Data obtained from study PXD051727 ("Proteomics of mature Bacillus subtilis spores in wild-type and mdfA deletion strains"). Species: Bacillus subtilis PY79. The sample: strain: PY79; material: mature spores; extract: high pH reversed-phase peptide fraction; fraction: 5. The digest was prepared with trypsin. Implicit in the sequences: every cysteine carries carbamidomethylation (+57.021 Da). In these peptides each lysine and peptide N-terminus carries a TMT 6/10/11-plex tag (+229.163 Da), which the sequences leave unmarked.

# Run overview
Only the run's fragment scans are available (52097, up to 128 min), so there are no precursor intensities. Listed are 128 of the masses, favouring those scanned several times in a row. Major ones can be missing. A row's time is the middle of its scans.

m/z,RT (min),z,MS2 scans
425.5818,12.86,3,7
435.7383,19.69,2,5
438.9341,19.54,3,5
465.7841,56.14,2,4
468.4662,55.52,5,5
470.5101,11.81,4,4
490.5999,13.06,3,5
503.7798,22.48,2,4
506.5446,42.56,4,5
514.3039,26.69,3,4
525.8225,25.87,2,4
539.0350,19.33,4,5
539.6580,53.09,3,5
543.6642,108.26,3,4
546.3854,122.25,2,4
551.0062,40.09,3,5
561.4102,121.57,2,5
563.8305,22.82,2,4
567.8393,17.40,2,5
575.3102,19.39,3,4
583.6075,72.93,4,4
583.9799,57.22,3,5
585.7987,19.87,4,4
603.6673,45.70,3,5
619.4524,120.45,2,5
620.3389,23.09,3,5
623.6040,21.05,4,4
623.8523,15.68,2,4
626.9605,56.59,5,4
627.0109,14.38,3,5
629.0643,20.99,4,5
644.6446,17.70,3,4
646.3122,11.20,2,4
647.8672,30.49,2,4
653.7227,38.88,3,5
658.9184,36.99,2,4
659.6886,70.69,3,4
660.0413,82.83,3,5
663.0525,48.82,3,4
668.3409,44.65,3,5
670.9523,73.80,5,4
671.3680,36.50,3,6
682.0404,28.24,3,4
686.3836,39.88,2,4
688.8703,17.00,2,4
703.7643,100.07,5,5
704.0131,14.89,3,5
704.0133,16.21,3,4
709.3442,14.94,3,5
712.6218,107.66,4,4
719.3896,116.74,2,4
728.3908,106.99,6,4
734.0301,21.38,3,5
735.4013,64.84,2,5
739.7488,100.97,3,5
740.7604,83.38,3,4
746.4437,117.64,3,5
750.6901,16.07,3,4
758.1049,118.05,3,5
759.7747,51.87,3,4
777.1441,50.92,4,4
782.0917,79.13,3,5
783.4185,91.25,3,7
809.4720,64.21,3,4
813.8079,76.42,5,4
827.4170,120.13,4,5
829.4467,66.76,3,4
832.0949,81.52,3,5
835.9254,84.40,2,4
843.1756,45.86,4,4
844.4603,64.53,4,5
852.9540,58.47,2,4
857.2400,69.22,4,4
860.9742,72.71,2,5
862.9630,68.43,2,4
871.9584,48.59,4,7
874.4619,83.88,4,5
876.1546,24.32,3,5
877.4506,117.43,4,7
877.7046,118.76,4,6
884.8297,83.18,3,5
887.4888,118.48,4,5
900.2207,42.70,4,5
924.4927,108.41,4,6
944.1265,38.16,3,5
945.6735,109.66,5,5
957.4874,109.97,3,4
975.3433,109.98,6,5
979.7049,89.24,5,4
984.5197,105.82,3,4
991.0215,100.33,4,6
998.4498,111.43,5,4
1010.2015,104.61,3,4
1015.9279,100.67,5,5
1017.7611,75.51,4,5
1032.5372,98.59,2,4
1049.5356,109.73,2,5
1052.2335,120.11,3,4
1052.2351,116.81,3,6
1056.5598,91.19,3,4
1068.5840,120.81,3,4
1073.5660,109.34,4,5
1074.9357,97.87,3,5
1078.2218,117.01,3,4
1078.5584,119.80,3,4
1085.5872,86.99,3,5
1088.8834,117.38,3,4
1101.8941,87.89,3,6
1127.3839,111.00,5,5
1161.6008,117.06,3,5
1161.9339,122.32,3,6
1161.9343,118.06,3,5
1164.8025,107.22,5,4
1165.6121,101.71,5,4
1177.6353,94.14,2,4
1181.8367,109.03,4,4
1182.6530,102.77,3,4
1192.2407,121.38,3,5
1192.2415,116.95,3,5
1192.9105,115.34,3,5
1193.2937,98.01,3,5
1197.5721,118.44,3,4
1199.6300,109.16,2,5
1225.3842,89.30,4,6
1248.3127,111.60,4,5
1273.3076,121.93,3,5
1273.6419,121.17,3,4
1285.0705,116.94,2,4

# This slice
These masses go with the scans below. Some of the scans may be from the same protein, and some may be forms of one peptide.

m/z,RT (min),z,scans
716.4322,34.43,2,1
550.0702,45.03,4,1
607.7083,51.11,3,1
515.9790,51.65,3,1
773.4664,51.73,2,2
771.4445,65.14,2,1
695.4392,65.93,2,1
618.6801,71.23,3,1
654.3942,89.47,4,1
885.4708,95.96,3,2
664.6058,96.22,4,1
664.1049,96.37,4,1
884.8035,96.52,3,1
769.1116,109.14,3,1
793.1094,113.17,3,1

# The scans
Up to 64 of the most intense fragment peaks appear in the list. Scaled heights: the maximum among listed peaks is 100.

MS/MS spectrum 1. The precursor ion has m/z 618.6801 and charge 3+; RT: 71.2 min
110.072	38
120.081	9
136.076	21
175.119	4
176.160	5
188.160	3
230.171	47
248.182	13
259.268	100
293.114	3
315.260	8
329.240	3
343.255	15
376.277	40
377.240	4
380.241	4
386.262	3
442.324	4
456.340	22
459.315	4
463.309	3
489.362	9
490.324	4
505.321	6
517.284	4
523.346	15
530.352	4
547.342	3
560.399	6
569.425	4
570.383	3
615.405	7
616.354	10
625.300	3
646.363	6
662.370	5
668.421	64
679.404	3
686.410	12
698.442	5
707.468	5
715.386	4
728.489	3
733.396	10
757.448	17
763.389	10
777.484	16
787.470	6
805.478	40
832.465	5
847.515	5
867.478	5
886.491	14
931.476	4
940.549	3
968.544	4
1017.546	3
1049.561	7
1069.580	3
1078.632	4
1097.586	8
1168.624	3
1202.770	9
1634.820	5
Proposed peptides:
- ILPDHYEAYFK | very strong
From: Alkaline phosphatase synthesis transcriptional regulatory protein PhoP (phoP, P13792)
Peak assignments:
- immonium H, 110.072
- immonium F, 120.081
- immonium Y, 136.076
- intact tag, 230.171
- internal YE, 293.114
- a1, 315.260
- b1, 343.255
- y1, 376.277
- b2, 456.340
- y2, 523.346
- b4, 668.421
- y3, 686.410
- y4, 757.448
- a5, 777.484
- b5-H2O, 787.470
- b5, 805.478
- y5, 886.491
- a6, 940.549
- b6, 968.544
- y6, 1049.561
- b7, 1097.586
- b8, 1168.624

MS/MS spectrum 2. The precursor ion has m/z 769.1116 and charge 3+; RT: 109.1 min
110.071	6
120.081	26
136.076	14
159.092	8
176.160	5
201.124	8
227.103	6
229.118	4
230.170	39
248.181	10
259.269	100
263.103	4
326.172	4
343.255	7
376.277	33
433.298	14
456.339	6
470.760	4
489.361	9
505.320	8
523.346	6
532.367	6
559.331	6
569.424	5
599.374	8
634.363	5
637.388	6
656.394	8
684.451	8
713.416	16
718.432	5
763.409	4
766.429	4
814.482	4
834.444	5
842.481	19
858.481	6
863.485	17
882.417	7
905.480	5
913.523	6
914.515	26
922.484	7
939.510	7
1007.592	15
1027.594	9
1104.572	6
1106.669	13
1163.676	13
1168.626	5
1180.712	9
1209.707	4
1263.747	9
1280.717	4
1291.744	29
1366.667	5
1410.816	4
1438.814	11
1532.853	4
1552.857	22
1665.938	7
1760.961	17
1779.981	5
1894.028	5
Proposed peptides:
- LLIDN[+0.9840]DLLSLTPENFK via the M+1 peak | strong
From: Uncharacterized membrane protein YobI (yobI, O34784)
Peak assignments:
- immonium F, 120.081
- intact tag, 230.170
- b1, 343.255
- y1, 376.277
- b2, 456.339
- y2, 523.346
- b3, 569.424
- y3, 637.388
- b4, 684.451
- y4, 766.429
- y5, 863.485
- b7, 1027.594

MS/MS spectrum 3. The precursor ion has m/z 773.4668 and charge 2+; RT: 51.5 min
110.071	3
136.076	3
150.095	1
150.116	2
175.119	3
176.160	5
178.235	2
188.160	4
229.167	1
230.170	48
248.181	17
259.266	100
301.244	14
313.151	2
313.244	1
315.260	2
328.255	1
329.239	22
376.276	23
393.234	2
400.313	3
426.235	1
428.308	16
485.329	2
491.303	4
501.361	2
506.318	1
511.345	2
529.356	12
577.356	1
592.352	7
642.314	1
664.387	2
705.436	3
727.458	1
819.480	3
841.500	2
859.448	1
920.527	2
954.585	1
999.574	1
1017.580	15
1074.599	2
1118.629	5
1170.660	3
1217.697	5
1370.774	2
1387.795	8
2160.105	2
Proposed peptides:
- VVTPTNLTDK | very strong
From: Chaperone protein DnaJ (dnaJ, P17631)
Peak assignments:
- intact tag, 230.170
- a1, 301.244
- internal PTN, 313.151
- b1, 329.239
- y1, 376.276
- a2, 400.313
- internal PTNL, 426.235
- b2, 428.308
- y2, 491.303
- a3, 501.361
- b3-H2O, 511.345
- b3, 529.356
- y3, 592.352
- internal PTNLTD, 642.314
- y4, 705.436
- b5, 727.458
- y5, 819.480
- b6, 841.500
- y6, 920.527
- b7, 954.585
- y7-H2O, 999.574
- y7, 1017.580
- y8, 1118.629
- b9, 1170.660
- y9, 1217.697

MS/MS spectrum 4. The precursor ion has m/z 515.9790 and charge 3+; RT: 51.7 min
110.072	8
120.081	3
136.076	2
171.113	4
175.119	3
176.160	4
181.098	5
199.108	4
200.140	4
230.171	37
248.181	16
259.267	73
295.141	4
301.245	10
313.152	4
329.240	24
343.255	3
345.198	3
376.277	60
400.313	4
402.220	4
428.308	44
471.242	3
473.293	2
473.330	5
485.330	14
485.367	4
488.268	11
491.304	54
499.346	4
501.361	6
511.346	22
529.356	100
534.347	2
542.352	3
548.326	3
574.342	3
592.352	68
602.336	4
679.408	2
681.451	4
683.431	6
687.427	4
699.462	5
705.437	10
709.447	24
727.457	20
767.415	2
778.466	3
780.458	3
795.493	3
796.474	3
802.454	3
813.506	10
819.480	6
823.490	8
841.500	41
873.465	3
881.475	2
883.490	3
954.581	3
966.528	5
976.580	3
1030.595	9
The same neutral mass as scan 3, at another charge and at about the same time. The peaks in common include scan 3's b5, b6, b7, y1, y2, y3, y4 and y5.
Proposed peptides:
- VVTPTNLTDK | very strong
From: Chaperone protein DnaJ (dnaJ, P17631)
Peak assignments:
- internal TP-CO, 171.113
- internal TP-H2O, 181.098
- internal TP, 199.108
- intact tag, 230.171
- internal PTN-H2O, 295.141
- a1, 301.245
- internal PTN, 313.152
- b1, 329.240
- y1, 376.277
- a2, 400.313
- b2, 428.308
- y2-H2O, 473.293
- y2, 491.304
- a3, 501.361
- b3-H2O, 511.346
- b3, 529.356
- y3-H2O, 574.342
- y3, 592.352
- y4-H2O, 687.427
- a5, 699.462
- y4, 705.437
- b5-H2O, 709.447
- b5, 727.457
- y5-NH3, 802.454
- a6, 813.506
- y5, 819.480
- b6-H2O, 823.490
- b6, 841.500
- b7, 954.581

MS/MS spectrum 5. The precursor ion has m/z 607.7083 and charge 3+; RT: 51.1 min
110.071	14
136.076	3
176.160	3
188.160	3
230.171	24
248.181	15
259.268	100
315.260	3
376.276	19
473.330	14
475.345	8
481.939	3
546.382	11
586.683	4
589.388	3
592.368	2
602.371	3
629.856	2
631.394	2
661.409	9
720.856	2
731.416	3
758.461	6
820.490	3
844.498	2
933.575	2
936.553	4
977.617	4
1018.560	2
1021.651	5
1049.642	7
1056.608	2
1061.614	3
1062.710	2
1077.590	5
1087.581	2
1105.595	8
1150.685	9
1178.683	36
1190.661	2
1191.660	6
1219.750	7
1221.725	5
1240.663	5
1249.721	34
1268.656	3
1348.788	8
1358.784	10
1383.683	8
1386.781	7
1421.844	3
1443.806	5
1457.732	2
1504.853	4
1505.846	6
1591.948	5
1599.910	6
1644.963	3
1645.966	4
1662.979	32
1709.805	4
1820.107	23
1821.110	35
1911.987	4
Proposed peptides:
- GLGYKLEEPK | strong
From: Alkaline phosphatase synthesis transcriptional regulatory protein PhoP (phoP, P13792)
Peak assignments:
- immonium Y, 136.076
- intact tag, 230.171
- y1, 376.276
- y2, 473.330
- y3, 602.371
- y4, 731.416
- y5, 844.498
- b5, 977.617
- b7, 1219.750
- b8, 1348.788
- y8, 1421.844
- p, 1821.110

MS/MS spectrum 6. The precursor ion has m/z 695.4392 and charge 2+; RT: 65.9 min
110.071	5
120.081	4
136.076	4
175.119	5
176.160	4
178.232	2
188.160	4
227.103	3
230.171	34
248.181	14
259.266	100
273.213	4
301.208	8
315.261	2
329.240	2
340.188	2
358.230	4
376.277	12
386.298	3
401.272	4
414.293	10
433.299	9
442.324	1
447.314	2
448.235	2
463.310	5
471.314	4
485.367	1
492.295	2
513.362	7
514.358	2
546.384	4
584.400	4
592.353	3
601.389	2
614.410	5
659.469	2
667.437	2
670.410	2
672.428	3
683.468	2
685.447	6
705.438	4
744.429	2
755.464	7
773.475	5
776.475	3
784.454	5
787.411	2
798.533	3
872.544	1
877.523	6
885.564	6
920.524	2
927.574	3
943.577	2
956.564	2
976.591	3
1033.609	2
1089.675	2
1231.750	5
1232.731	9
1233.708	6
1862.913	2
Proposed peptides:
- ALVTALESK | very strong
From: Uncharacterized membrane protein YobI (yobI, O34784)
Peak assignments:
- intact tag, 230.171
- a1, 273.213
- b1, 301.208
- y1, 376.277
- a2, 386.298
- b2, 414.293
- y2, 463.310
- a3, 485.367
- b3, 513.362
- y3, 592.353
- b4, 614.410
- b5-H2O, 667.437
- b5, 685.447
- y4, 705.438
- y5, 776.475
- b6, 798.533
- y6, 877.523
- b7, 927.574
- y7, 976.591
- y8, 1089.675
Further peaks fit a co-eluting peptide: QIIVSEGFIR/2 at m/z 695.92, with y1 175.119, b2 471.314, y4 492.295, b3 584.400, b4 683.468, y8 920.524, b7 956.564, y9 1033.609

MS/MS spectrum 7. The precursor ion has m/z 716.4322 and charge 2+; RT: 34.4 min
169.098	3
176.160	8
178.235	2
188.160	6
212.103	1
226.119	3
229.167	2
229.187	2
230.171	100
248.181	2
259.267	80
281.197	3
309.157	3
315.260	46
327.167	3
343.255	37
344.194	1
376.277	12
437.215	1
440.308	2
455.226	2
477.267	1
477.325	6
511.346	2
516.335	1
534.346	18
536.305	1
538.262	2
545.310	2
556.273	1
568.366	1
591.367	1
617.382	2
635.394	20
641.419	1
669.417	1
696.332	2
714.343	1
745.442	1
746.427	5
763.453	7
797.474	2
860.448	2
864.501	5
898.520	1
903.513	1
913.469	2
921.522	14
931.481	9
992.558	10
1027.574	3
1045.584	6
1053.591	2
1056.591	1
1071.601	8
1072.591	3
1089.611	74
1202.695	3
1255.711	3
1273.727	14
Proposed peptides:
- IPAGTQTGTK | very strong
From: Chaperone protein DnaJ (dnaJ, P17631)
Peak assignments:
- internal PA, 169.098
- internal PAG, 226.119
- intact tag, 230.171
- a1, 315.260
- internal PAGT, 327.167
- b1, 343.255
- y1, 376.277
- b2, 440.308
- internal PAGTQ, 455.226
- y2, 477.325
- b3, 511.346
- y3-H2O, 516.335
- y3, 534.346
- y9-H2O 2+, 536.305
- y9 2+, 545.310
- internal PAGTQT, 556.273
- b4, 568.366
- y4-H2O, 617.382
- y4, 635.394
- a5, 641.419
- b5, 669.417
- y5-H2O, 745.442
- y5-NH3, 746.427
- y5, 763.453
- b6, 797.474
- y6, 864.501
- b7, 898.520
- y7-H2O, 903.513
- y7, 921.522
- y8, 992.558
- b9, 1056.591
- y9-H2O, 1071.601
- y9-NH3, 1072.591
- y9, 1089.611

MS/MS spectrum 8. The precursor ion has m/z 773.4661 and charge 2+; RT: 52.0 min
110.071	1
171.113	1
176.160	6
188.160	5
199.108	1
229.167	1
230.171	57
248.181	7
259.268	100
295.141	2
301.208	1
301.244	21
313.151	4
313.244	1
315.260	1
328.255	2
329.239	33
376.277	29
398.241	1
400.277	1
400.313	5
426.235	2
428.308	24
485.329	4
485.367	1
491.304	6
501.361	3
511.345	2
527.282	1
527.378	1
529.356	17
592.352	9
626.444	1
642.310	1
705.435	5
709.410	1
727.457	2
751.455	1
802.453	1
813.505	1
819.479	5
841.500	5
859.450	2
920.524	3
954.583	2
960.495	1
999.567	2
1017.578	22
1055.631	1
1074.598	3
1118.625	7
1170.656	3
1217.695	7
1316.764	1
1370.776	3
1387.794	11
Same precursor as scan 3. Recurring here: that scan's y2, y3, y4, y5, y6, y7, y8 and y9.
Proposed peptides:
- VVTPTNLTDK | very strong
From: Chaperone protein DnaJ (dnaJ, P17631)
Peak assignments:
- internal TP-CO, 171.113
- internal TP, 199.108
- intact tag, 230.171
- internal PTN-H2O, 295.141
- a1, 301.244
- internal PTN, 313.151
- b1, 329.239
- y1, 376.277
- a2, 400.313
- internal PTNL, 426.235
- b2, 428.308
- y2, 491.304
- a3, 501.361
- b3-H2O, 511.345
- internal PTNLT, 527.282
- b3, 529.356
- y3, 592.352
- internal PTNLTD, 642.310
- y4, 705.435
- b5, 727.457
- y5-NH3, 802.453
- a6, 813.505
- y5, 819.479
- b6, 841.500
- y6, 920.524
- b7, 954.583
- y7-H2O, 999.567
- y7, 1017.578
- b8, 1055.631
- y8, 1118.625
- b9, 1170.656
- y9, 1217.695

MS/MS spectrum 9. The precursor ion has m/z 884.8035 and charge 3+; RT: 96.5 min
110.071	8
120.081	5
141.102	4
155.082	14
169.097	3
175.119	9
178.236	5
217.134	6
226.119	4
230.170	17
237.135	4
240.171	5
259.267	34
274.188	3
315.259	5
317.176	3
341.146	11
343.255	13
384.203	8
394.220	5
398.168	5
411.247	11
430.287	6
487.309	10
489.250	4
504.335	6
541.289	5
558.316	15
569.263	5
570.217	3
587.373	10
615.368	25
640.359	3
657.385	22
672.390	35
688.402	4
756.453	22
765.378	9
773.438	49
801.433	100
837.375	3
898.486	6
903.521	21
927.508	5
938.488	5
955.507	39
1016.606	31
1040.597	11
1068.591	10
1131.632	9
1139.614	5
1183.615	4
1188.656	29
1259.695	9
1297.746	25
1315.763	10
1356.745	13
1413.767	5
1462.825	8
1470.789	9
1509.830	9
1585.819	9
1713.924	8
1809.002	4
Proposed peptides:
- LSGQGEPGINGGPAGDLFVVFHVR | strong
From: Chaperone protein DnaJ (dnaJ, P17631)
Peak assignments:
- immonium H, 110.071
- immonium F, 120.081
- internal PA-CO, 141.102
- internal PG, 155.082
- internal PA, 169.097
- y1, 175.119
- internal GPA, 226.119
- intact tag, 230.170
- internal HV, 237.135
- y2, 274.188
- a1, 315.259
- internal GEPG, 341.146
- b1, 343.255
- internal VFH, 384.203
- y3-NH3, 394.220
- y3, 411.247
- b2, 430.287
- b3, 487.309
- y4-NH3, 541.289
- y4, 558.316
- a4, 587.373
- b4, 615.368
- y5-NH3, 640.359
- y5, 657.385
- b5, 672.390
- y6, 756.453
- a6, 773.438
- b6, 801.433
- b7, 898.486
- y7, 903.521
- a8, 927.508
- b8-NH3, 938.488
- b8, 955.507
- y8, 1016.606
- a9, 1040.597
- b9, 1068.591
- y9, 1131.632
- y10, 1188.656
- y11, 1259.695
- y12, 1356.745
- y13, 1413.767
- y14, 1470.789

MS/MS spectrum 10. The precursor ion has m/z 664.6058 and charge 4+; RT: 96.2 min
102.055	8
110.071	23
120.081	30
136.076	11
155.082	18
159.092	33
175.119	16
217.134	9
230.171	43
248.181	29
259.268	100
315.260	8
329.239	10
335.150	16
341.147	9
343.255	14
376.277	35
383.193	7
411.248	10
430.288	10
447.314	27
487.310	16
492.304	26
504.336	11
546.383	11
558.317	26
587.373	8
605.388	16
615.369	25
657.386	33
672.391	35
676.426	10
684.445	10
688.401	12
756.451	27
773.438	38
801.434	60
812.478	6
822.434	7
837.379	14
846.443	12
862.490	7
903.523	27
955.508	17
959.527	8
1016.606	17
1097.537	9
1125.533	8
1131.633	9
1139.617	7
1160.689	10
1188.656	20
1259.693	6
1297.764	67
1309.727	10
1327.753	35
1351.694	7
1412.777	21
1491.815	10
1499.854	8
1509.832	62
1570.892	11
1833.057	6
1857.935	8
Proposed peptides:
- LSGQGEPGIN[+0.9840]GGPAGDLFVVFHVR via the M+2 peak | strong
From: Chaperone protein DnaJ (dnaJ, P17631)
Peak assignments:
- immonium E, 102.055
- immonium H, 110.071
- immonium F, 120.081
- y1, 175.119
- intact tag, 230.171
- a1, 315.260
- internal GEPG, 341.147
- b1, 343.255
- internal PGIN[+0.9840], 383.193
- y3, 411.248
- b2, 430.288
- b3, 487.310
- y4, 558.317
- a4, 587.373
- b4, 615.369
- y5, 657.386
- b5, 672.391
- y6, 756.451
- a6, 773.438
- b6, 801.434
- y7, 903.523
- b8, 955.508
- y8, 1016.606
- y9, 1131.633
- y10, 1188.656
- y11, 1259.693

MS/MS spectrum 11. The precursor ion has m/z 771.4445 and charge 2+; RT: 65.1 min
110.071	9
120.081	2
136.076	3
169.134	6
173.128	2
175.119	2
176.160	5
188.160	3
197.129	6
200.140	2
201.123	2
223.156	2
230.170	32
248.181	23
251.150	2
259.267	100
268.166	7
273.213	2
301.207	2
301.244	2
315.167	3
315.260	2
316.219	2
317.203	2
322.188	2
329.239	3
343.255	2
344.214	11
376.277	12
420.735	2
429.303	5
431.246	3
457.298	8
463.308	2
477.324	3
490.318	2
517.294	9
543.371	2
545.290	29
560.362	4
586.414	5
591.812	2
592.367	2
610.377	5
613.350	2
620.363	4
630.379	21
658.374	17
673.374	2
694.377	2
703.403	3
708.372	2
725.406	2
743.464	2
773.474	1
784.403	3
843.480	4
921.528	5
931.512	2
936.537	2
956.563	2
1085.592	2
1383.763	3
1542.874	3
Proposed peptides:
- NIYPVDFSK via the M+1 peak | very strong
From: Uncharacterized membrane protein YobI (yobI, O34784)
Peak assignments:
- immonium F, 120.081
- immonium Y, 136.076
- intact tag, 230.170
- a1, 316.219
- b1, 344.214
- y1, 376.277
- a2, 429.303
- b2, 457.298
- y2, 463.308
- a3, 592.367
- y3, 610.377
- b3, 620.363
- y4-NH3, 708.372
- y4, 725.406
- y6, 921.528
- b6, 931.512

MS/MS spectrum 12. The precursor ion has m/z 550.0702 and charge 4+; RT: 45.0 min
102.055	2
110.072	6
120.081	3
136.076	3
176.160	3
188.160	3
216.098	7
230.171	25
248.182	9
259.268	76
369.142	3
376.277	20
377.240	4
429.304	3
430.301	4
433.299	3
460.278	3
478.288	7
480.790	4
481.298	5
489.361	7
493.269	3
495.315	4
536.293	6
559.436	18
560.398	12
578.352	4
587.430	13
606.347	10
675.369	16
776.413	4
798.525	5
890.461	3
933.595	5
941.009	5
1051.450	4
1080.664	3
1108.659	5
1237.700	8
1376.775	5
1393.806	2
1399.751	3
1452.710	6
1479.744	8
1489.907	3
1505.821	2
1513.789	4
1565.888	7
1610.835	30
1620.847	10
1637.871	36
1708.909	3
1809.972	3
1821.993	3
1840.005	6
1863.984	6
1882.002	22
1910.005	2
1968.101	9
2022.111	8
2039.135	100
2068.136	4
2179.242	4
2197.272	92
Proposed peptides:
- KPNYFEREDAIK | very strong
From: Uncharacterized membrane protein YobI (yobI, O34784)
Peak assignments:
- immonium E, 102.055
- immonium F, 120.081
- immonium Y, 136.076
- intact tag, 230.171
- y1, 376.277
- y6 2+, 480.790
- b4 2+, 481.298
- y2, 489.361
- a1, 559.436
- y3, 560.398
- b1, 587.430
- b3, 798.525
- a5, 1080.664
- b5, 1108.659
- b6, 1237.700
- b7-NH3, 1376.775
- b7, 1393.806
- y9, 1399.751
- b8-NH3, 1505.821
- y10, 1513.789
- y11, 1610.835
- b9-NH3, 1620.847
- b9, 1637.871
- b10, 1708.909
- b11, 1821.993
- p, 2197.272

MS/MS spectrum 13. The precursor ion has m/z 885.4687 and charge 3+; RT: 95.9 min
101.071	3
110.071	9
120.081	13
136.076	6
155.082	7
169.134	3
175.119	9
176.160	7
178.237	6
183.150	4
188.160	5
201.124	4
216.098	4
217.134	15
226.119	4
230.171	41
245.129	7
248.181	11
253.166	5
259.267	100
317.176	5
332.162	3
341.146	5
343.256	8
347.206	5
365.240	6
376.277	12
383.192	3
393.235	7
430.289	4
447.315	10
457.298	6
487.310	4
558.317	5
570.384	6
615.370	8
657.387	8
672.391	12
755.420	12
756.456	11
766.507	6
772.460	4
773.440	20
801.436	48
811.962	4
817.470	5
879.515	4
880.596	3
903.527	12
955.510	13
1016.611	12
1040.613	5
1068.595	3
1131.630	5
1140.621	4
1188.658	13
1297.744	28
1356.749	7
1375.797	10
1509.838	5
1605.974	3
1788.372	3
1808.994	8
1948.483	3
Proposed peptides:
- LSGQGEPGIN[+0.9840]GGPAGDLFVVFHVR via the M+1 peak | strong
From: Chaperone protein DnaJ (dnaJ, P17631)
Peak assignments:
- immonium Q, 101.071
- immonium H, 110.071
- immonium F, 120.081
- y1, 175.119
- internal GPA, 226.119
- intact tag, 230.171
- internal GEPG, 341.146
- b1, 343.256
- internal PGIN[+0.9840], 383.192
- y3-H2O, 393.235
- b2, 430.289
- b3, 487.310
- y4, 558.317
- b4, 615.370
- y5, 657.387
- b5, 672.391
- y6, 756.456
- a6, 773.440
- b6, 801.436
- y7, 903.527
- b8, 955.510
- y8, 1016.611
- b9, 1068.595
- y9, 1131.630
- y10, 1188.658
- y12, 1356.749

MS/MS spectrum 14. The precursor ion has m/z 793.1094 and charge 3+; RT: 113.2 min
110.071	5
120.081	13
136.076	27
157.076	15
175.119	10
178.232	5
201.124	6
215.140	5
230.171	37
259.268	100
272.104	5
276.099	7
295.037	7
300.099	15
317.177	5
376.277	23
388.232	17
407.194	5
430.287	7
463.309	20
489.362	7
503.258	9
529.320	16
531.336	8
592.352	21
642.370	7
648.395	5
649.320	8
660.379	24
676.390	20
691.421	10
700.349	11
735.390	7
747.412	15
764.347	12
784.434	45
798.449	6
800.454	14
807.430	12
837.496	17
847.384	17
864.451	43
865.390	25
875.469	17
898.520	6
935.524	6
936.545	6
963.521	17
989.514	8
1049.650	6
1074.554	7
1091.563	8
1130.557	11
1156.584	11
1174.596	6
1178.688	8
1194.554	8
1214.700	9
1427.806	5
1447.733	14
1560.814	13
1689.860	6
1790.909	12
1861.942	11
Proposed peptides: unidentified

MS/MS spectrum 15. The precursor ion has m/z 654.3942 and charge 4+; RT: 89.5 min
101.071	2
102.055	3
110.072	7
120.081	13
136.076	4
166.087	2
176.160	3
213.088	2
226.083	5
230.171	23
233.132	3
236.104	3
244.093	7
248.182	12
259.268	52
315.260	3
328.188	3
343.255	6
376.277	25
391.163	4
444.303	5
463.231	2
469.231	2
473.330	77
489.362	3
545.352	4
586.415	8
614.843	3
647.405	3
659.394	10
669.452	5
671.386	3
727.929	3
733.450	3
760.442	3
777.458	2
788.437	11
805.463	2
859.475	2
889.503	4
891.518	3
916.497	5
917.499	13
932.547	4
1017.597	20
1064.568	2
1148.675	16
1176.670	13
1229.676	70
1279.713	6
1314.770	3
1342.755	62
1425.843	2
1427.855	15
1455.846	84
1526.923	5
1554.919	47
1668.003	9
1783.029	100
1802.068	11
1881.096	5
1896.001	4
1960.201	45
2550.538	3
Proposed peptides:
- AETEKPDLIVLDVM[+15.9949]LPK | strong
From: Alkaline phosphatase synthesis transcriptional regulatory protein PhoP (phoP, P13792)
Peak assignments:
- immonium E, 102.055
- internal PD, 213.088
- intact tag, 230.171
- internal VLD, 328.188
- y1, 376.277
- y2, 473.330
- y3, 586.415
- y4-CH4SO, 669.452
- y4, 733.450
- b13-H2O 2+, 932.547
- b5, 1017.597
- y16-H2O 2+, 1148.675
- b7, 1229.676
- a8, 1314.770
- b8, 1342.755
- a9, 1427.855
- b9, 1455.846
- a10, 1526.923
- b10, 1554.919
- b11, 1668.003
- b12, 1783.029

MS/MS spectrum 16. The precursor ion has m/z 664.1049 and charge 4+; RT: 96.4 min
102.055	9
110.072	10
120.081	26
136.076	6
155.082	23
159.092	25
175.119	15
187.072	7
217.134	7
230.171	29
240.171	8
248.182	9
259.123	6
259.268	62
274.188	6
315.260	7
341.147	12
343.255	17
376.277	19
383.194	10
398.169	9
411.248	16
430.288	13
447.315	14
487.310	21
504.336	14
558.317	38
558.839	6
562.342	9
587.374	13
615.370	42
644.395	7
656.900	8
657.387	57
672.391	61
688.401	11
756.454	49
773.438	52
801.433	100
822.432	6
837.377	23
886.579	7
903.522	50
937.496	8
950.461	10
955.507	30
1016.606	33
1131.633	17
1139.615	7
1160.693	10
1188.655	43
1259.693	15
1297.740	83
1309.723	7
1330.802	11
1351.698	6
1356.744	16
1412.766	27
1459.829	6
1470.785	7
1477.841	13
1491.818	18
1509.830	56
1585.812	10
Against scan 9, the neutral mass is about 1.00 Da heavier. Shared peaks include that scan's y6, y7, y8, y9, y10, y11, y12 and y14.
Proposed peptides:
- LSGQGEPGIN[+0.9840]GGPAGDLFVVFHVR | strong
From: Chaperone protein DnaJ (dnaJ, P17631)
Peak assignments:
- immonium E, 102.055
- immonium H, 110.072
- immonium F, 120.081
- internal PG, 155.082
- y1, 175.119
- internal GE, 187.072
- intact tag, 230.171
- y2, 274.188
- a1, 315.260
- internal GEPG, 341.147
- b1, 343.255
- internal PGIN[+0.9840], 383.194
- y3, 411.248
- b2, 430.288
- b3, 487.310
- y4, 558.317
- a4, 587.374
- b4, 615.370
- a5, 644.395
- y5, 657.387
- b5, 672.391
- y6, 756.454
- a6, 773.438
- b6, 801.433
- y7, 903.522
- b8-H2O, 937.496
- b8, 955.507
- y8, 1016.606
- y9, 1131.633
- y10, 1188.655
- y11, 1259.693
- y12, 1356.744
- y14, 1470.785
- y15, 1585.812

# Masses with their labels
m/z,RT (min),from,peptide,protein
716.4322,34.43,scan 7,IPAGTQTGTK,dnaJ
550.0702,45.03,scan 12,KPNYFEREDAIK,yobI
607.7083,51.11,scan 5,GLGYKLEEPK,phoP
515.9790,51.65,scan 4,VVTPTNLTDK,dnaJ
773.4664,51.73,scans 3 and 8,VVTPTNLTDK,dnaJ
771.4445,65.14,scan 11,NIYPVDFSK via the M+1 peak,yobI
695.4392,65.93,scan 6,ALVTALESK,yobI
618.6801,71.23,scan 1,ILPDHYEAYFK,phoP
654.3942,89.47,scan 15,AETEKPDLIVLDVM[+15.9949]LPK,phoP
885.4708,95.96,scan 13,LSGQGEPGIN[+0.9840]GGPAGDLFVVFHVR via the M+1 peak,dnaJ
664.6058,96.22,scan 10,LSGQGEPGIN[+0.9840]GGPAGDLFVVFHVR via the M+2 peak,dnaJ
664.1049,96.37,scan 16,LSGQGEPGIN[+0.9840]GGPAGDLFVVFHVR,dnaJ
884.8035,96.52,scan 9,LSGQGEPGINGGPAGDLFVVFHVR,dnaJ
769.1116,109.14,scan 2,LLIDN[+0.9840]DLLSLTPENFK via the M+1 peak,yobI
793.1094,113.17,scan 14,unassigned,-

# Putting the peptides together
- Scans 1, 5 and 15: 3 peptides of Alkaline phosphatase synthesis transcriptional regulatory protein PhoP (phoP, P13792). These scans cover residues 42-58, 146-156 and 228-237 of its 240 residues.
- Scans 2, 6, 11 and 12: 4 peptides of Uncharacterized membrane protein YobI (yobI, O34784). These scans cover residues 399-407, 527-538, 1010-1025 and 1173-1181 of its 1201 residues.
- Scans 3, 4, 7, 8, 9, 10, 13 and 16: 3 peptides of Chaperone protein DnaJ (dnaJ, P17631). These scans cover residues 233-256, 298-307 and 332-341 of its 375 residues.